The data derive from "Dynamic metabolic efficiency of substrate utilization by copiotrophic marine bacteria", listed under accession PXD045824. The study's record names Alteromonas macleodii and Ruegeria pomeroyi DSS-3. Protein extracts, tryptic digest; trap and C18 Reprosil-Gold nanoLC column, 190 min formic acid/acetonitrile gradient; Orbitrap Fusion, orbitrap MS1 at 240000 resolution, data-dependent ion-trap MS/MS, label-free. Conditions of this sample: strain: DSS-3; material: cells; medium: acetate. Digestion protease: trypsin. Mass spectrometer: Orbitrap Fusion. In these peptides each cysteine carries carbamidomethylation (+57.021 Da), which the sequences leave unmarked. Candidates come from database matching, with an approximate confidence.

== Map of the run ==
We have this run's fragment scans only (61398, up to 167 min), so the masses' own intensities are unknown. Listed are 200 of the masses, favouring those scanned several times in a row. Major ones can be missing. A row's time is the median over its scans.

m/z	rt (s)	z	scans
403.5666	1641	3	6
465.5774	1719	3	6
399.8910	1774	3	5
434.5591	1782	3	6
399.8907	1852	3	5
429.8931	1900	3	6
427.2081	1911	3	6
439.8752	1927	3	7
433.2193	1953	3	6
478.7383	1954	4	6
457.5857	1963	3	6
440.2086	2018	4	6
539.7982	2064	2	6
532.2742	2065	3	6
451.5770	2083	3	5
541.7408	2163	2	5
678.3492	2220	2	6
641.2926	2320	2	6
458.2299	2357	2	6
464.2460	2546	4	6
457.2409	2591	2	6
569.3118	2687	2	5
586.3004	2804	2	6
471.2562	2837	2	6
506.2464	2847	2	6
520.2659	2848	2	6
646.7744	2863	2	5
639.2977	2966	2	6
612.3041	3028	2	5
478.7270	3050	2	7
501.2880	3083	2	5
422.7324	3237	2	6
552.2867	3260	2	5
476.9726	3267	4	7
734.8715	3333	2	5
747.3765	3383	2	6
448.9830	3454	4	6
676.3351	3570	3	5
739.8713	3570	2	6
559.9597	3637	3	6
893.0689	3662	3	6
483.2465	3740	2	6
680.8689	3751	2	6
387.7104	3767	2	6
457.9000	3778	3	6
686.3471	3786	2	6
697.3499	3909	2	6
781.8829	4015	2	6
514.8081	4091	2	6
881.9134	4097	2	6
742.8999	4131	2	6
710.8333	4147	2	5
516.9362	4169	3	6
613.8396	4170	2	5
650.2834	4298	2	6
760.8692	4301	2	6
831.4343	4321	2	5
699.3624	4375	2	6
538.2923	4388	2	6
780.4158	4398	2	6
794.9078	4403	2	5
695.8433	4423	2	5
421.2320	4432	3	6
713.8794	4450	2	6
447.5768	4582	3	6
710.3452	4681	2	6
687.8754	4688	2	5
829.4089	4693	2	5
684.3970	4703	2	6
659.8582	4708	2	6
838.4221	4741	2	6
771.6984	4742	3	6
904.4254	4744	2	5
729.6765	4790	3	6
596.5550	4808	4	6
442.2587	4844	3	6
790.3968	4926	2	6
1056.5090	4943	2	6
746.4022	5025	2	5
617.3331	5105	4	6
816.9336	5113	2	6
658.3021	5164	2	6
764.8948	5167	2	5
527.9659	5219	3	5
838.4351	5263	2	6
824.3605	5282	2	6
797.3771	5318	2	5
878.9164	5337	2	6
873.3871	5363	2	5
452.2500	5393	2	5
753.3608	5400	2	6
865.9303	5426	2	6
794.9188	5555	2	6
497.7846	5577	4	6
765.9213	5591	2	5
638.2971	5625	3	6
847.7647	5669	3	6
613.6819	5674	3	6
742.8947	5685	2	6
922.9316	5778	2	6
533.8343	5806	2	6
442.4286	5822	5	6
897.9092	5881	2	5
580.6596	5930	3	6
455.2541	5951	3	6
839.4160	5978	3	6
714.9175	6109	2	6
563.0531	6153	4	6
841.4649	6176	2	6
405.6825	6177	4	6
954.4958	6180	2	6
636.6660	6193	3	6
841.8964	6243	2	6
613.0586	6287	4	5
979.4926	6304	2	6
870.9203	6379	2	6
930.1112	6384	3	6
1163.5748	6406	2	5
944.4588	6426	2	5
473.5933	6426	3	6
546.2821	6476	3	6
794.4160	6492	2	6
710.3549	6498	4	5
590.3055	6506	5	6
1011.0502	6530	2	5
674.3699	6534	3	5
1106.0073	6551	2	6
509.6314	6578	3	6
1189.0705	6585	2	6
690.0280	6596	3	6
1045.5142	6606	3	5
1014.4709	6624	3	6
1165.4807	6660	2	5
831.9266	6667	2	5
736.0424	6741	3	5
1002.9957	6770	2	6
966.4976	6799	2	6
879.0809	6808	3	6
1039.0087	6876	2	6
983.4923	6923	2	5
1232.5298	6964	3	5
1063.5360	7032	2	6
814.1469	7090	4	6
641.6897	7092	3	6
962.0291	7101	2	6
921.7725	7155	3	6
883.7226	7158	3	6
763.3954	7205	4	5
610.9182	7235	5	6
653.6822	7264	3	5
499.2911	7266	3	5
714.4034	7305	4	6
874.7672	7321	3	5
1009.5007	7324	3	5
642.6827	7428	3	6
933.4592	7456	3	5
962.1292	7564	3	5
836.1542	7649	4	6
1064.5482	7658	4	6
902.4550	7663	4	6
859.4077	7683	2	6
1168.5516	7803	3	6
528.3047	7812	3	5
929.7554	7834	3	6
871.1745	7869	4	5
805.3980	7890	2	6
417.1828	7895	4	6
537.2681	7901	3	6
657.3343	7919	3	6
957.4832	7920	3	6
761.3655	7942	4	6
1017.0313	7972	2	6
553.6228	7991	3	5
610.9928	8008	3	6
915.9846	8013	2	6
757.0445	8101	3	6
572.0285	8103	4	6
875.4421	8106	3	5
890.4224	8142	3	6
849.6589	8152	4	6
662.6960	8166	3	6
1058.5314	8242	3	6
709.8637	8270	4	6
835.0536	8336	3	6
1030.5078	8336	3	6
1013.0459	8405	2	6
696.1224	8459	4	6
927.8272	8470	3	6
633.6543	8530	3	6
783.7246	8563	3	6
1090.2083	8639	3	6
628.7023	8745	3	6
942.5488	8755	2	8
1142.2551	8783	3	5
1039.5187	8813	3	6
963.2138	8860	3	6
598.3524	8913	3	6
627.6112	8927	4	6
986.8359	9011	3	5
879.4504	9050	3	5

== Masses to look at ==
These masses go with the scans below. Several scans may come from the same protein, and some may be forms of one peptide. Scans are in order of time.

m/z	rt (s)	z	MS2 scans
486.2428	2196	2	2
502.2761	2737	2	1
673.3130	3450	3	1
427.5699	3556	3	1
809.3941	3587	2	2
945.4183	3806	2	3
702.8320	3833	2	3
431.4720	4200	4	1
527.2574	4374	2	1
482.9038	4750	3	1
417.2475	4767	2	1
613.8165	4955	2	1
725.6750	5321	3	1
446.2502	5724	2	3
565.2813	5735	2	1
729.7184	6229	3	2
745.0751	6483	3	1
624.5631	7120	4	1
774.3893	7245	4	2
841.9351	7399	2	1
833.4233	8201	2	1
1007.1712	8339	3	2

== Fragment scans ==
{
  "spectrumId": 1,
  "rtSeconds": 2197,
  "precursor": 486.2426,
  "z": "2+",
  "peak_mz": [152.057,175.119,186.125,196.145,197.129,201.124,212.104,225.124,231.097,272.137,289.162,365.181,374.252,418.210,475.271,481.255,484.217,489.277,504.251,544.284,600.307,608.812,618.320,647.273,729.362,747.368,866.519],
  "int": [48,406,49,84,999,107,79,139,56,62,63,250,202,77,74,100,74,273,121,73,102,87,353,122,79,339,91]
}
Ions assigned: 374.252 is y3 +RAK; 489.277 is y4 +D; 618.320 is y5 +E; 747.368 is y6 +E; 225.124 is b2 +[Gln->pyro-Glu]-QI; 201.124 is y2-NH3; 600.307 is y5-H2O; 729.362 is y6-H2O; 365.181 is y6-H2O^2+; 197.129 is a2; 272.137 is int. DR
Peptide: [Gln->pyro-Glu]-QIEEDRAK - 0.90

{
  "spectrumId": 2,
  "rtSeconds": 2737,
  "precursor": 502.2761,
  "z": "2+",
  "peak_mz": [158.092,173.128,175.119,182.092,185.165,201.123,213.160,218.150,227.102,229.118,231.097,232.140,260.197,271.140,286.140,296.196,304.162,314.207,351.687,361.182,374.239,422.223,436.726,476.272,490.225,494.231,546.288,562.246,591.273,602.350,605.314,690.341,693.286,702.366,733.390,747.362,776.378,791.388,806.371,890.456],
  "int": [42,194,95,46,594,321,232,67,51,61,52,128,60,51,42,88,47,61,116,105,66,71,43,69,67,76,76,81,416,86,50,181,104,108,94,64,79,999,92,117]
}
Ions assigned: 175.119 is y1 +R; 232.140 is y2 +G; 361.182 is y3 +E; 490.225 is y4 +E; 591.273 is y5 +T; 690.341 is y6 +V; 791.388 is y7 +T; 890.456 is y8 +V; 213.160 is b2 +IV; 314.207 is b3 +T; 158.092 is y1-NH3; 436.726 is y8-H2O^2+; 296.196 is b3-H2O; 185.165 is a2; 173.128 is int. VT-CO; 201.123 is int. VT; 231.097 is int. TE
Peptide: IVTVTEEGR - 0.99
Likely interfering peptide: AAQMVEGVAK (2+), giving 218.150 is y2; 271.140 is b3; 374.239 is y4; 602.350 is y6; 733.390 is y7

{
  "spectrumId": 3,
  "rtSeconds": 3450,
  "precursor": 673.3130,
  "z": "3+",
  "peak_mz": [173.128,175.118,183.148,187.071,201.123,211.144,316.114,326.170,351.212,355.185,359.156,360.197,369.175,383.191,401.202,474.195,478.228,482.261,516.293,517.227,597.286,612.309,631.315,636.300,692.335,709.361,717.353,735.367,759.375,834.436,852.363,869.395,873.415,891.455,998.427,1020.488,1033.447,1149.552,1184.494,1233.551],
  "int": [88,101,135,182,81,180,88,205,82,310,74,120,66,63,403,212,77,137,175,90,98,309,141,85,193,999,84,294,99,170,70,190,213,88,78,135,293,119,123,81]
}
Ions assigned: 359.156 is y3 +PEN; 612.309 is y5 +PR; 709.361 is y6 +P; 355.185 is y6^2+; 869.395 is y7 +C; 998.427 is y8 +E; 1184.494 is y10 +GE; 478.228 is b4; 636.300 is b6 +GT; 735.367 is b7 +V; 834.436 is b8 +V; 891.455 is b9 +G; 1020.488 is b10 +E; 1149.552 is b11 +E; 692.335 is y6-NH3; 852.363 is y7-NH3; 717.353 is b7-H2O; 187.071 is int. GE; 316.114 is int. GEE; 351.212 is int. PPR
Peptide: KAYDGTVVGEECPPRPEN - 0.99
Likely interfering peptide: ISICNQDGVGGAR (2+), giving 175.118 is y1; 201.123 is b2; 360.197 is y4; 631.315 is y7; 759.375 is y8; 873.415 is y9; 1033.447 is y10

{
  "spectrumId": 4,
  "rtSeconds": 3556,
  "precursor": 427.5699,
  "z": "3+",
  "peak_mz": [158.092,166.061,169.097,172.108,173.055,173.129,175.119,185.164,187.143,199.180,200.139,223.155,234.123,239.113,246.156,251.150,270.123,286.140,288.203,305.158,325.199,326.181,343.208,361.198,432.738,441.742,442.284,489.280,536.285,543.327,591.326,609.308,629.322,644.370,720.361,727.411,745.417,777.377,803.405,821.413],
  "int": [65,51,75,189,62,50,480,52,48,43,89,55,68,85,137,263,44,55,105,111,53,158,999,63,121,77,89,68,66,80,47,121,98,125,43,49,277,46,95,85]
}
Ions assigned: 175.119 is y1 +R; 246.156 is y2 +A; 343.208 is y3 +P; 172.108 is y3^2+; 543.327 is y5 +TV; 644.370 is y6 +T; 745.417 is y7 +T; 441.742 is y8^2+ +H; 173.055 is b2 +DG; 286.140 is b3 +I; 536.285 is b5 +LH; 158.092 is y1-NH3; 325.199 is y3-H2O; 326.181 is y3-NH3; 727.411 is y7-H2O; 432.738 is y8-H2O^2+; 489.280 is y9-H2O^2+; 720.361 is b7-H2O; 821.413 is b8-H2O; 169.097 is int. PA; 223.155 is int. LH-CO; 239.113 is int. HT; 251.150 is int. LH
Peptide: DGILHTTTVPAR - 0.99

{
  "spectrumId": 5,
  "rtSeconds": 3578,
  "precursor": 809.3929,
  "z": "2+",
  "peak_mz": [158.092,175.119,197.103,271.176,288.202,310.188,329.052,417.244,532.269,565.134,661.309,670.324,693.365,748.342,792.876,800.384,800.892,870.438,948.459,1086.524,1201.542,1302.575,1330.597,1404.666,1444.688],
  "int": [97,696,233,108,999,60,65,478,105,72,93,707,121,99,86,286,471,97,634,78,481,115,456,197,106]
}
Ions assigned: 175.119 is y1 +R; 288.202 is y2 +I; 417.244 is y3 +E; 532.269 is y4 +D; 661.309 is y5 +E; 748.342 is y6 +S; 948.459 is y8 +SL; 1404.666 is y12; 670.324 is b6; 870.438 is b8 +SL; 1086.524 is b10 +SE; 1201.542 is b11 +D; 1330.597 is b12 +E; 158.092 is y1-NH3; 271.176 is y2-NH3; 197.103 is b2-NH3; 310.188 is b3-NH3; 800.384 is p-H2O^2+; 800.892 is p-H2O^2+ iso1
Peptide: GRLNNDSLSEDEIR - 0.99

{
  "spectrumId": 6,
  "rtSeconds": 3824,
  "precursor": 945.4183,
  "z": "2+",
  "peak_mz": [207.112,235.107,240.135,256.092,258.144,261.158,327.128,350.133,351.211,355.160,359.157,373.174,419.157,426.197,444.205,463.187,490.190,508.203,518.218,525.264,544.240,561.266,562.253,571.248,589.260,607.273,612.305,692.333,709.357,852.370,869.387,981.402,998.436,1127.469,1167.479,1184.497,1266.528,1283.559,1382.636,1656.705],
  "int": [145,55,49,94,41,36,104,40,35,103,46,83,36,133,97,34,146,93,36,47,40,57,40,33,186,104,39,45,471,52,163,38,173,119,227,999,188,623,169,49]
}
Compared with scan 3, this peptide measures about 128.10 Da lighter. Shared peaks include that scan's y3, y5, y6, y7, y8 and y10. Shifted by that mass: scan 3's b4 to 350.133 (b3 here), b6 to 508.203 (b5 here), b7 to 607.273 (b6 here).
Ions assigned: 359.157 is y3 +PEN; 612.305 is y5 +PR; 709.357 is y6 +P; 869.387 is y7 +C; 998.436 is y8 +E; 1127.469 is y9 +E; 1184.497 is y10 +G; 1283.559 is y11 +V; 1382.636 is y12 +V; 235.107 is b2 +AY; 350.133 is b3 +D; 508.203 is b5 +GT; 607.273 is b6 +V; 692.333 is y6-NH3; 852.370 is y7-NH3; 981.402 is y8-NH3; 1167.479 is y10-NH3; 1266.528 is y11-NH3; 490.190 is b5-H2O; 589.260 is b6-H2O; 207.112 is a2; 240.135 is int. GTV-H2O; 258.144 is int. GTV; 351.211 is int. PPR; 373.174 is int. DGTV
Peptide: AYDGTVVGEECPPRPEN - 0.99

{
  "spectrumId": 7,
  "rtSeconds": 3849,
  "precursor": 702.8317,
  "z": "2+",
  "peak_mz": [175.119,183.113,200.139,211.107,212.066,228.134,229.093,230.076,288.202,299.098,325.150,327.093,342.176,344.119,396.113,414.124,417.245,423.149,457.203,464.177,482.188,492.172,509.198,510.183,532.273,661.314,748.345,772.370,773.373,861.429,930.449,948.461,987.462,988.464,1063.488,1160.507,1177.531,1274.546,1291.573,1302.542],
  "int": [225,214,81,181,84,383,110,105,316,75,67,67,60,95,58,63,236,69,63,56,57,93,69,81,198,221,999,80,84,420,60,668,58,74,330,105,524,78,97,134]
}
Relative to scan 5, this peptide measures about 213.12 Da lighter. Shared peaks include scan 5's y1, y2, y3, y4, y5, y6 and y8. Moved by the same mass: scan 5's b6 to 457.203 (b4 here).
Ions assigned: 175.119 is y1 +R; 288.202 is y2 +I; 417.245 is y3 +E; 532.273 is y4 +D; 661.314 is y5 +E; 748.345 is y6 +S; 861.429 is y7 +L; 948.461 is y8 +S; 1063.488 is y9 +D; 1177.531 is y10 +N; 1291.573 is y11 +N; 228.134 is b2 +LN; 342.176 is b3 +N; 457.203 is b4 +D; 930.449 is y8-H2O; 1160.507 is y10-NH3; 1274.546 is y11-NH3; 211.107 is b2-NH3; 325.150 is b3-NH3; 200.139 is a2; 229.093 is int. NN; 230.076 is int. ND; 344.119 is int. NND
Peptide: LNNDSLSEDEIR - 0.99

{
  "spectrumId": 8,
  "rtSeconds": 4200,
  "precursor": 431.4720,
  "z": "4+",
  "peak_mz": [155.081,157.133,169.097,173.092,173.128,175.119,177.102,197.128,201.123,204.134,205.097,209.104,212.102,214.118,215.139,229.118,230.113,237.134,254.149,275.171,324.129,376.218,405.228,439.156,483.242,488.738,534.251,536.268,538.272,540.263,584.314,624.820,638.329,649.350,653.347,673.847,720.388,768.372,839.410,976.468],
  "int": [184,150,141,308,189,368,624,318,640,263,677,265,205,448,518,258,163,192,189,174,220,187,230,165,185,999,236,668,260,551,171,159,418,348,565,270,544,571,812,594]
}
Ions assigned: 175.119 is y1 +R; 483.242 is y4 +GHN; 540.263 is y5 +G; 653.347 is y6 +L; 768.372 is y7 +D; 839.410 is y8 +A; 976.468 is y9 +H; 488.738 is y9^2+; 538.272 is y10^2+ +V; 638.329 is y12^2+ +SL; 673.847 is y13^2+ +A; 205.097 is b2 +FG; 177.102 is a2; 155.081 is int. AT-H2O; 173.092 is int. AT; 173.128 is int. SL-CO; 201.123 is int. SL; 209.104 is int. HA; 212.102 is int. GAT-H2O; 229.118 is int. DL; 230.113 is int. GAT; 237.134 is int. VH; 324.129 is int. HAD
Peptide: FGATASLVHADLGGHNR - 0.99

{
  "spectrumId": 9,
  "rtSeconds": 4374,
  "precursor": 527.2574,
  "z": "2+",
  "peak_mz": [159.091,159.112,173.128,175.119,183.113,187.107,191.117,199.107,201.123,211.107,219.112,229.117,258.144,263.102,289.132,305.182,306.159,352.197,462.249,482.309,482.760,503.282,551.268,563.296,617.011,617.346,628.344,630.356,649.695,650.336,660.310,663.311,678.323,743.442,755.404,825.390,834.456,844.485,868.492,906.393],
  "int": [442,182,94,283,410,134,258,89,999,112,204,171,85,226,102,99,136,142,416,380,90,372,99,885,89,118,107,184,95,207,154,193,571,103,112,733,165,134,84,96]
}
Ions assigned: 175.119 is y1 +R; 306.159 is y2 +M; 462.249 is y4 +GV; 563.296 is y5 +T; 678.323 is y6 +D; 825.390 is y7 +F; 229.117 is b2 +EV; 289.132 is y2-NH3; 660.310 is y6-H2O; 211.107 is b2-H2O; 201.123 is a2; 258.144 is int. TGV; 263.102 is int. FD
Peptide: EVFDTGVMR - 0.99

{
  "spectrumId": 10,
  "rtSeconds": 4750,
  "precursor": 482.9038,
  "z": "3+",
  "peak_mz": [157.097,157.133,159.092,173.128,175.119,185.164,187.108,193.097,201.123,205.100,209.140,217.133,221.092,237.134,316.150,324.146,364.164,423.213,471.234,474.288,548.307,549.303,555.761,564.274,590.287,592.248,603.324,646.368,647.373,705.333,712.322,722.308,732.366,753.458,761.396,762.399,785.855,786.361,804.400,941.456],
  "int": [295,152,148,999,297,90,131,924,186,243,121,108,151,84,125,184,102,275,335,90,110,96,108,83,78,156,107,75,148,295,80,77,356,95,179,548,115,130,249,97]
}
Ions assigned: 364.164 is y3 +CGK; 592.248 is y5 +NN; 705.333 is y6 +L; 804.400 is y7 +V; 941.456 is y8 +H; 471.234 is y8^2+; 564.274 is y9^2+ +W; 221.092 is b2 +GY; 187.108 is y2-NH3; 555.761 is y9-NH3^2+; 193.097 is a2; 423.213 is int. VWH; 159.092 is W immonium
Peptide: GYVWHVLNNCGK - 0.99

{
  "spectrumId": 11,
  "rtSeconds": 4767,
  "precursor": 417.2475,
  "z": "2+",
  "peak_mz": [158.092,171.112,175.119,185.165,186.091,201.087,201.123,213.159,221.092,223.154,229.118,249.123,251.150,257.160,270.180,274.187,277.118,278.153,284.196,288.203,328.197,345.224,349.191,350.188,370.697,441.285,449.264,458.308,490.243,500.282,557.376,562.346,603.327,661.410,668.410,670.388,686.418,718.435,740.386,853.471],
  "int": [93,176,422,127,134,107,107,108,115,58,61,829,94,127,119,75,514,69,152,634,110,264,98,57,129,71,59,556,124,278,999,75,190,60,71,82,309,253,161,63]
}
Ions assigned: 175.119 is y1 +R; 274.187 is y2 +V; 345.224 is y3 +A; 458.308 is y4 +L; 557.376 is y5 +V; 686.418 is y6 +E; 277.118 is b2 +FE; 158.092 is y1-NH3; 257.160 is y2-NH3; 328.197 is y3-NH3; 441.285 is y4-NH3; 668.410 is y6-H2O; 249.123 is a2; 171.112 is int. AV; 185.165 is int. VL-CO; 201.123 is int. EV-CO; 213.159 is int. VL; 229.118 is int. EV; 284.196 is int. VLA
Peptide: FEVLAVR - 0.99

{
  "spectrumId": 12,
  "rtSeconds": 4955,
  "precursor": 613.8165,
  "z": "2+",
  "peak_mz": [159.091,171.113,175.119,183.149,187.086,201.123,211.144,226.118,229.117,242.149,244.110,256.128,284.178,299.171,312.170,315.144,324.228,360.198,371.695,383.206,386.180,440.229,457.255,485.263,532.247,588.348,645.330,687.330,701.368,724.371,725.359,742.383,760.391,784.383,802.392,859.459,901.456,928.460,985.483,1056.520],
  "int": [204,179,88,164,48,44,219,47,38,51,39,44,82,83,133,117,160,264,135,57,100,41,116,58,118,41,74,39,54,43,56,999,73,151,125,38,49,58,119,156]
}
Ions assigned: 175.119 is y1 +R; 360.198 is y3 +GQ; 532.247 is y5 +GD; 645.330 is y6 +L; 742.383 is y7 +P; 371.695 is y7^2+; 928.460 is y8 +W; 985.483 is y9 +G; 1056.520 is y10 +A; 171.113 is b2 +AV; 242.149 is b3 +A; 299.171 is b4 +G; 724.371 is y7-H2O; 725.359 is y7-NH3; 183.149 is int. PL-CO; 211.144 is int. PL; 244.110 is int. GW; 315.144 is int. AGW; 159.091 is W immonium
Peptide: AVAGWPLGDGQR - 0.99

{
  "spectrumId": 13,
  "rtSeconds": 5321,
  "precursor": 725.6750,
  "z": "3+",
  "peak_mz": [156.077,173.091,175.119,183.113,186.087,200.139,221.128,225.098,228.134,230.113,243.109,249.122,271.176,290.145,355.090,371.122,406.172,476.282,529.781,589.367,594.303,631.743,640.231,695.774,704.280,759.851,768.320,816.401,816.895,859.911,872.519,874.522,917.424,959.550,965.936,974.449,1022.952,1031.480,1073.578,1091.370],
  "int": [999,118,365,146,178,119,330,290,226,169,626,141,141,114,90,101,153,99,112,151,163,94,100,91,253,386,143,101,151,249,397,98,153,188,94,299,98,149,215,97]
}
Ions assigned: 175.119 is y1 +R; 290.145 is y2 +D; 529.781 is y8^2+; 594.303 is y9^2+ +E; 759.851 is y12^2+ +SED; 816.401 is y13^2+ +L; 859.911 is y14^2+ +S; 917.424 is y15^2+ +D; 974.449 is y16^2+ +N; 1031.480 is y17^2+ +N; 228.134 is b2 +LN; 965.936 is y16-NH3^2+; 1022.952 is y17-NH3^2+; 200.139 is a2
Peptide: LNNDSLSEDEIRQIEEDR - 0.99

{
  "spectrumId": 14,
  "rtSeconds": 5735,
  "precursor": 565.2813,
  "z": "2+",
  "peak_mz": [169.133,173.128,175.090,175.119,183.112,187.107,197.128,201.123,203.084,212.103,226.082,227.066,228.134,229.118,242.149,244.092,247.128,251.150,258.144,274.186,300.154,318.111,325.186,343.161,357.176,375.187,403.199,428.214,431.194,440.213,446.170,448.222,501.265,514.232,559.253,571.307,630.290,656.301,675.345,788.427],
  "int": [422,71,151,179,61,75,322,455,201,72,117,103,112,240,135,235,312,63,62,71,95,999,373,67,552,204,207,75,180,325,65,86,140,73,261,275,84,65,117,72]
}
Ions assigned: 247.128 is y2 +DL; 375.187 is y3 +Q; 571.307 is y5 +PV; 203.084 is b2 +MA; 318.111 is b3 +D; 431.194 is b4 +L; 559.253 is b5 +Q; 656.301 is b6 +P; 229.118 is y2-H2O; 357.176 is y3-H2O; 175.090 is a2; 403.199 is a4; 169.133 is int. PV-CO; 197.128 is int. PV; 228.134 is int. VQ; 242.149 is int. LQ; 244.092 is int. QD; 300.154 is int. ADL; 325.186 is int. QPV; 343.161 is int. VQD; 428.214 is int. ADLQ; 440.213 is int. PVQD
Peptide: MADLQPVQDL - 0.99

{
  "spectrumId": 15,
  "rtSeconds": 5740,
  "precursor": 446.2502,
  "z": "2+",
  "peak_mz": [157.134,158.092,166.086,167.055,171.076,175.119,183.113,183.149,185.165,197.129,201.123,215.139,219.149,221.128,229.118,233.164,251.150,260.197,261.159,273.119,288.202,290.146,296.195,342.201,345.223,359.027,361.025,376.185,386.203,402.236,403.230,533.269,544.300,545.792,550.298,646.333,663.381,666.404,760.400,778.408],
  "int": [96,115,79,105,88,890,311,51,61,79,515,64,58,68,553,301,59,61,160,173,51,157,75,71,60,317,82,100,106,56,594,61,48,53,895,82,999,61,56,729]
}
Ions assigned: 175.119 is y1 +R; 290.146 is y2 +D; 403.230 is y3 +I; 550.298 is y4 +F; 663.381 is y5 +L; 778.408 is y6 +D; 229.118 is b2 +LD; 342.201 is b3 +L; 158.092 is y1-NH3; 273.119 is y2-NH3; 386.203 is y3-NH3; 533.269 is y4-NH3; 760.400 is y6-H2O; 201.123 is a2; 233.164 is int. LF-CO; 261.159 is int. LF; 376.185 is int. DLF
Peptide: LDLFIDR - 0.99

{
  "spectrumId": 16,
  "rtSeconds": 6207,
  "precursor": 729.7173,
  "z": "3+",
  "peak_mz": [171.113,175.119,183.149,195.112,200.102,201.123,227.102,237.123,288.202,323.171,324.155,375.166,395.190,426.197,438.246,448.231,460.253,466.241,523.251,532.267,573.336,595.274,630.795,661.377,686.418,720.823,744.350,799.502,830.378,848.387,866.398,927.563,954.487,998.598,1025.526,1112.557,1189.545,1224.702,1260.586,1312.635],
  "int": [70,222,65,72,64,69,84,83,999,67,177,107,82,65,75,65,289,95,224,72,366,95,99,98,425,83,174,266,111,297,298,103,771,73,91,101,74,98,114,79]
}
Ions assigned: 175.119 is y1 +R; 288.202 is y2 +I; 460.253 is y4 +GD; 573.336 is y5 +L; 686.418 is y6 +I; 799.502 is y7 +L; 927.563 is y8 +Q; 998.598 is y9 +A; 1224.702 is y11 +PE; 661.377 is y12^2+ +P; 171.113 is b2 +AV; 466.241 is b5 +ASH; 866.398 is b9; 1189.545 is b12 +PPE; 595.274 is b12^2+; 1260.586 is b13 +A; 630.795 is b13^2+; 448.231 is b5-H2O; 848.387 is b9-H2O; 438.246 is a5; 195.112 is int. PP; 200.102 is int. AQ; 227.102 is int. PE; 324.155 is int. PPE; 395.190 is int. PPEA; 426.197 is int. PEAQ; 523.251 is int. PPEAQ
Peptide: AVASHPDSTPPEAQLILGDIR - 0.99

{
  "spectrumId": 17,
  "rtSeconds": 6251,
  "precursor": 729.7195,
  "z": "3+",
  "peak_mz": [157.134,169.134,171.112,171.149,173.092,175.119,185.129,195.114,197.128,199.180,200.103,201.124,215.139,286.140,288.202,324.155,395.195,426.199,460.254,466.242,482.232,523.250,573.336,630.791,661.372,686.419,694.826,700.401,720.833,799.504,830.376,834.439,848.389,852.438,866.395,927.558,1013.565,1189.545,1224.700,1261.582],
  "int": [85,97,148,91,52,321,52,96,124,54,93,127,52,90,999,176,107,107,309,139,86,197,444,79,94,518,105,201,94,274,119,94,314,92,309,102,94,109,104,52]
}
Same precursor as scan 16. Shared peaks include that scan's y2, y4, y5, y6, y7, y8, y11 and y12^2+.
Ions assigned: 175.119 is y1 +R; 288.202 is y2 +I; 460.254 is y4 +GD; 573.336 is y5 +L; 686.419 is y6 +I; 799.504 is y7 +L; 927.558 is y8 +Q; 1224.700 is y11 +PEA; 661.372 is y12^2+ +P; 171.112 is b2 +AV; 466.242 is b5 +ASH; 866.395 is b9; 482.232 is b10^2+ +P; 1189.545 is b12 +PE; 630.791 is b13^2+ +A; 694.826 is b14^2+ +Q; 852.438 is y16-H2O^2+; 848.389 is b9-H2O; 195.114 is int. PP; 200.103 is int. AQ; 286.140 is int. STP; 324.155 is int. PPE; 395.195 is int. PPEA; 426.199 is int. PEAQ; 523.250 is int. PPEAQ
Peptide: AVASHPDSTPPEAQLILGDIR - 0.99

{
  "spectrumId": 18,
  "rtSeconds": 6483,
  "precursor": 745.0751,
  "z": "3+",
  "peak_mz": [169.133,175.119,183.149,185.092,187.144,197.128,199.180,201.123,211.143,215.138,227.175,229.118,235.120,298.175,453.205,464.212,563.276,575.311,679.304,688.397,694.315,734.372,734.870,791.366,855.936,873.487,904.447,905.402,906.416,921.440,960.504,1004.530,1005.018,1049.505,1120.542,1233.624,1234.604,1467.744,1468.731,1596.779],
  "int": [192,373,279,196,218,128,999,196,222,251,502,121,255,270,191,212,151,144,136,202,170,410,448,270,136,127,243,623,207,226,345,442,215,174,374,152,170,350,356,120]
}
Ions assigned: 175.119 is y1 +R; 464.212 is y4 +SSD; 563.276 is y5 +V; 694.315 is y6 +M; 921.440 is y9 +GGL; 1049.505 is y10 +Q; 1120.542 is y11 +A; 1233.624 is y12 +L; 1467.744 is y14 +PH; 734.372 is y14^2+; 1596.779 is y15 +E; 960.504 is y18^2+ +PLI; 227.175 is b2 +LI; 199.180 is a2; 183.149 is int. PL-CO; 185.092 is int. SP; 201.123 is int. IS; 211.143 is int. PL; 235.120 is int. PH; 298.175 is int. ISP; 734.870 is y14^2+ iso1
Peptide: LISPLIEPHLAQGGLMVSSDR - 0.90

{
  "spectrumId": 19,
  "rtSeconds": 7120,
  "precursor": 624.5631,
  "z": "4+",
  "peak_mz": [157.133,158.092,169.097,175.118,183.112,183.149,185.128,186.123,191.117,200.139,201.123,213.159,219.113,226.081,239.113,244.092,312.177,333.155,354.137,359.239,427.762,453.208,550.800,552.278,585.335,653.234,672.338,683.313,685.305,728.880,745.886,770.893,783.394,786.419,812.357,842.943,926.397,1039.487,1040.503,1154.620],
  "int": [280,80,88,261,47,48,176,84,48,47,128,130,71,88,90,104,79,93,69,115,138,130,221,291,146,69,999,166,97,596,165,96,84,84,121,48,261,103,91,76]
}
Ions assigned: 175.118 is y1 +R; 359.239 is y3 +LA; 585.335 is y5 +PE; 427.762 is y7^2+ +RI; 550.800 is y9^2+ +MD; 672.338 is y12^2+ +GAD; 728.880 is y13^2+ +I; 239.113 is b2 +HT; 354.137 is b3 +D; 453.208 is b4 +V; 552.278 is b5 +V; 683.313 is b6 +M; 812.357 is b7 +E; 926.397 is b8 +N; 1039.487 is b9 +L; 158.092 is y1-NH3; 333.155 is b6-H2O^2+; 157.133 is int. LA-CO; 185.128 is int. LA; 226.081 is int. EN-H2O; 244.092 is int. EN
Peptide: HTDVVMENLIGADMDRIPELAR - 0.99

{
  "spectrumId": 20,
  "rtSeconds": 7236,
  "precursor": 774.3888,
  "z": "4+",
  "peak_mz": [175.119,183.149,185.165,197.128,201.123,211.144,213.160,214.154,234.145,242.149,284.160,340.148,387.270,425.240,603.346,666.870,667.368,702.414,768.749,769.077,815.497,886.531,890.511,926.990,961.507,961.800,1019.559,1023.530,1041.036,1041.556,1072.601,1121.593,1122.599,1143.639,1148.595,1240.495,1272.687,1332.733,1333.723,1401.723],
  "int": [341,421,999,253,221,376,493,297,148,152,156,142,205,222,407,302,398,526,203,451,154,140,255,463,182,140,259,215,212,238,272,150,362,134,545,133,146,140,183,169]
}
Ions assigned: 175.119 is y1 +R; 387.270 is y3 +LV; 603.346 is y5 +SE; 702.414 is y6 +V; 815.497 is y7 +I; 886.531 is y8 +A; 1072.601 is y10 +GE; 1143.639 is y11 +A; 1272.687 is y12 +E; 1401.723 is y13 +E; 213.160 is b2 +LV; 185.165 is a2
Peptide: LVVAENAAHMADDDLKEEAGEAIVSELVR - 0.90

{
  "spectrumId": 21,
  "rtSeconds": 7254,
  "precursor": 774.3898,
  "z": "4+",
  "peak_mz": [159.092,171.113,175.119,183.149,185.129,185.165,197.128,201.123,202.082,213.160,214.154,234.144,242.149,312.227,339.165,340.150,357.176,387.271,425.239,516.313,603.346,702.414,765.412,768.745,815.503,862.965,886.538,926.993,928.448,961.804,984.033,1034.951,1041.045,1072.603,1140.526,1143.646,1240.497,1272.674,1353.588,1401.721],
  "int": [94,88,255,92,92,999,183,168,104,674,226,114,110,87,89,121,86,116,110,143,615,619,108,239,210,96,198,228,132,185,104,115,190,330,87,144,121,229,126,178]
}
The same precursor as scan 20 and at about the same time. The peaks in common include scan 20's y5, y6, y7, y8, y10, y11, y12 and y13.
Ions assigned: 175.119 is y1 +R; 387.271 is y3 +LV; 516.313 is y4 +E; 603.346 is y5 +S; 702.414 is y6 +V; 815.503 is y7 +I; 886.538 is y8 +A; 1072.603 is y10 +GE; 1143.646 is y11 +A; 1272.674 is y12 +E; 1401.721 is y13 +E; 765.412 is y14^2+ +K; 928.448 is y26^3+; 213.160 is b2 +LV; 312.227 is b3 +V; 1140.526 is b22^2+; 185.165 is a2; 171.113 is int. VA; 185.129 is int. AI
Peptide: LVVAENAAHMADDDLKEEAGEAIVSELVR - 0.99

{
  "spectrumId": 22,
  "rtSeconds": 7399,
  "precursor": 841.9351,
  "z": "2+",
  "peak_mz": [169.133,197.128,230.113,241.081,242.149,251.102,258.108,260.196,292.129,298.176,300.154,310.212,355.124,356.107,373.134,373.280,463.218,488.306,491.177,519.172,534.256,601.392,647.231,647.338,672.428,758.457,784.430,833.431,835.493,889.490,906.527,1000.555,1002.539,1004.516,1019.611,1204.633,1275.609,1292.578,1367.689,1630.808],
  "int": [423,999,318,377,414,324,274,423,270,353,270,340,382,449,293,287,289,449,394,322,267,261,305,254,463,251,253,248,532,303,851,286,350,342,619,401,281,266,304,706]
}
Ions assigned: 260.196 is y2 +LK; 373.280 is y3 +I; 488.306 is y4 +D; 601.392 is y5 +I; 672.428 is y6 +A; 835.493 is y7 +Y; 906.527 is y8 +A; 1019.611 is y9 +L; 258.108 is b2 +QE; 373.134 is b3 +D; 241.081 is b2-NH3; 355.124 is b3-H2O; 356.107 is b3-NH3; 519.172 is b4-NH3; 647.231 is b5-NH3; 1292.578 is b11-H2O; 230.113 is a2; 242.149 is int. QL; 292.129 is int. YQ; 300.154 is int. AID; 463.218 is int. YAID
Peptide: QEDYQLAYAIDILK - 0.99

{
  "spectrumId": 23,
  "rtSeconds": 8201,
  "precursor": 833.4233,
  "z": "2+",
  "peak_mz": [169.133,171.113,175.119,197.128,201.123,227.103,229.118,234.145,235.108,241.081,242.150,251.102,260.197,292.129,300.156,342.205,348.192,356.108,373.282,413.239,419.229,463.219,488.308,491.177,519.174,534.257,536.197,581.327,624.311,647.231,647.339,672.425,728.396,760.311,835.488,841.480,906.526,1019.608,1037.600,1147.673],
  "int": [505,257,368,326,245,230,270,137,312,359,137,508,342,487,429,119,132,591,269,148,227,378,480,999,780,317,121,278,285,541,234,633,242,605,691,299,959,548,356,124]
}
Compared with scan 22, the neutral mass is about 17.02 Da lighter. Recurring here: scan 22's y2, y3, y4, y6, y7, y8 and y9. Shifted by that mass: that scan's b2 to 241.081, b3 to 356.108.
Ions assigned: 260.197 is y2 +LK; 373.282 is y3 +I; 488.308 is y4 +D; 672.425 is y6 +AI; 835.488 is y7 +Y; 906.526 is y8 +A; 1019.608 is y9 +L; 1147.673 is y10 +Q; 241.081 is b2 +[Gln->pyro-Glu]-QE; 356.108 is b3 +D; 519.174 is b4 +Y; 647.231 is b5 +Q; 760.311 is b6 +L; 491.177 is a4; 201.123 is int. ID-CO; 229.118 is int. ID; 235.108 is int. AY; 242.150 is int. QL; 292.129 is int. YQ; 300.156 is int. AID; 348.192 is int. LAY; 413.239 is int. AIDI; 419.229 is int. LAYA; 463.219 is int. YAID; 536.197 is int. EDYQ
Peptide: [Gln->pyro-Glu]-QEDYQLAYAIDILK - 0.99

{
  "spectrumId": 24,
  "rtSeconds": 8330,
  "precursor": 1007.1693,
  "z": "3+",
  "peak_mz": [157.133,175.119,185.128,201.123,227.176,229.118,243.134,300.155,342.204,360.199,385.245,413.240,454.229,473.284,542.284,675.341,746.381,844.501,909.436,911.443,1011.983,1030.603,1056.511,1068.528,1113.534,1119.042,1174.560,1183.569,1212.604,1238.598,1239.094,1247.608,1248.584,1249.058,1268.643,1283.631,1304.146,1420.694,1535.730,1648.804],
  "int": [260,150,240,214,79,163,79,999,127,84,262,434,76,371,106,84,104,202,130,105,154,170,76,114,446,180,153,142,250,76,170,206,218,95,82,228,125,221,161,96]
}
Ions assigned: 175.119 is y1 +R; 360.199 is y3 +GQ; 473.284 is y4 +L; 675.341 is y6 +SD; 746.381 is y7 +A; 909.436 is y8 +Y; 1056.511 is y9 +F; 1113.534 is y10 +G; 1212.604 is y11 +V; 1283.631 is y12 +A; 1420.694 is y13 +H; 1535.730 is y14 +D; 1648.804 is y15 +L; 1011.983 is y19^2+; 1068.528 is y20^2+ +L; 1119.042 is y21^2+ +T; 1247.608 is y23^2+ +EQ; 1304.146 is y24^2+ +L; 185.128 is b2 +AL; 300.155 is b3 +D; 413.240 is b4 +I; 1174.560 is y22-NH3^2+; 1238.598 is y23-H2O^2+; 1239.094 is y23-NH3^2+; 157.133 is a2; 385.245 is a4; 201.123 is int. LS; 227.176 is int. IL; 229.118 is int. LD; 243.134 is int. LE; 342.204 is int. LDI
Peptide: ALDILEQTLSDTALDHAVGFYASDLGQR - 0.99

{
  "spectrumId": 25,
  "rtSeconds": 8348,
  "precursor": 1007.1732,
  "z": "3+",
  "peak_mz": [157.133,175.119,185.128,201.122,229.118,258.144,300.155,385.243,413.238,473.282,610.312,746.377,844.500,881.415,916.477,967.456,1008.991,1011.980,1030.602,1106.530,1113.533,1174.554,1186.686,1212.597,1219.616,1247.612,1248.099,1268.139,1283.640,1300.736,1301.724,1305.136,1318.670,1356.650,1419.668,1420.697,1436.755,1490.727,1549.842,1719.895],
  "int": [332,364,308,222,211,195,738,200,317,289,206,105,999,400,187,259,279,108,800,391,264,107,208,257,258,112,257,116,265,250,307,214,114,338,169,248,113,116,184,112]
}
The same precursor as scan 24 and at about the same time. The peaks in common include that scan's y1, y4, y7, y10, y11, y12, y13 and y19^2+.
Ions assigned: 175.119 is y1 +R; 473.282 is y4 +LGQ; 746.377 is y7 +ASD; 1113.533 is y10 +GFY; 1212.597 is y11 +V; 1283.640 is y12 +A; 1420.697 is y13 +H; 1011.980 is y19^2+; 185.128 is b2 +AL; 300.155 is b3 +D; 413.238 is b4 +I; 1174.554 is y22-NH3^2+; 157.133 is a2; 385.243 is a4
Peptide: ALDILEQTLSDTALDHAVGFYASDLGQR - 0.90
Likely interfering peptide: AAMEIHLDPGALAEATGANGVSVPALVAAFR (3+), giving 844.500 is y8; 881.415 is b8; 1030.602 is y10; 1106.530 is b11; 1186.686 is y12; 1219.616 is b12; 1300.736 is y13; 1490.727 is b15

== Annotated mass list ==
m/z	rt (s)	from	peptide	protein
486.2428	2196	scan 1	[Gln->pyro-Glu]-QIEEDRAK	Carboxyl-terminal protease family protein (Q5LLV9)
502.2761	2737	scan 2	IVTVTEEGR	Signal transduction (V5UZD3)
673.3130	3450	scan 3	KAYDGTVVGEECPPRPEN	Signal transduction (V5UZD3)
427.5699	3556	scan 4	DGILHTTTVPAR	purK
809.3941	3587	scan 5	GRLNNDSLSEDEIR	Carboxyl-terminal protease family protein (Q5LLV9)
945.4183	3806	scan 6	AYDGTVVGEECPPRPEN	Signal transduction (V5UZD3)
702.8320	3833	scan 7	LNNDSLSEDEIR	Carboxyl-terminal protease family protein (Q5LLV9)
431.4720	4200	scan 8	FGATASLVHADLGGHNR	S-adenosyl-L-methionine methyltransferase (Q5LVY3)
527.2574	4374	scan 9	EVFDTGVMR	DUF2059 domain-containing protein (Q5LRX8)
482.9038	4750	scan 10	GYVWHVLNNCGK	Signal transduction (V5UZD3)
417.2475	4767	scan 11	FEVLAVR	DUF2059 domain-containing protein (Q5LRX8)
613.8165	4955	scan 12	AVAGWPLGDGQR	purK
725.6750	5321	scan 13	LNNDSLSEDEIRQIEEDR	Carboxyl-terminal protease family protein (Q5LLV9)
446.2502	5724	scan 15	LDLFIDR	S-adenosyl-L-methionine methyltransferase (Q5LVY3)
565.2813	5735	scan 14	MADLQPVQDL	DUF2059 domain-containing protein (Q5LRX8)
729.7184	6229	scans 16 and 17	AVASHPDSTPPEAQLILGDIR	S-adenosyl-L-methionine methyltransferase (Q5LVY3)
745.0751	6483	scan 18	LISPLIEPHLAQGGLMVSSDR	S-adenosyl-L-methionine methyltransferase (Q5LVY3)
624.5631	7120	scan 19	HTDVVMENLIGADMDRIPELAR	purK
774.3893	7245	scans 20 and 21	LVVAENAAHMADDDLKEEAGEAIVSELVR	DUF2059 domain-containing protein (Q5LRX8)
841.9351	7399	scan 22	QEDYQLAYAIDILK	Carboxyl-terminal protease family protein (Q5LLV9)
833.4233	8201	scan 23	[Gln->pyro-Glu]-QEDYQLAYAIDILK	Carboxyl-terminal protease family protein (Q5LLV9)
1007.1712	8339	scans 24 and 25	ALDILEQTLSDTALDHAVGFYASDLGQR	DUF2059 domain-containing protein (Q5LRX8)

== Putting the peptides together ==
- Scans 1, 5, 7, 13, 22 and 23: 5 peptides of Carboxyl-terminal protease family protein (SPO3812, Q5LLV9). These scans cover residues 391-412 and 421-434 of its 443 residues.
- Scans 2, 3, 6 and 10: 4 peptides of Signal transduction (SPO1356a, V5UZD3). These scans cover residues 136-174 of its 174 residues.
- Scans 4, 12 and 19: 3 peptides of N5-carboxyaminoimidazole ribonucleotide synthase (purK, Q5LV10). These scans cover residues 215-226 and 294-327 of its 357 residues.
- Scans 8, 15, 16, 17 and 18: 4 peptides of S-adenosyl-L-methionine methyltransferase (SPO0562, Q5LVY3). These scans cover residues 15-21, 72-92, 102-118 and 127-147 of its 173 residues.
- Scans 9, 11, 14, 20, 21, 24 and 25: 5 peptides of DUF2059 domain-containing protein (SPO1992, Q5LRX8). These scans cover residues 78-86, 89-145 and 263-279 of its 279 residues.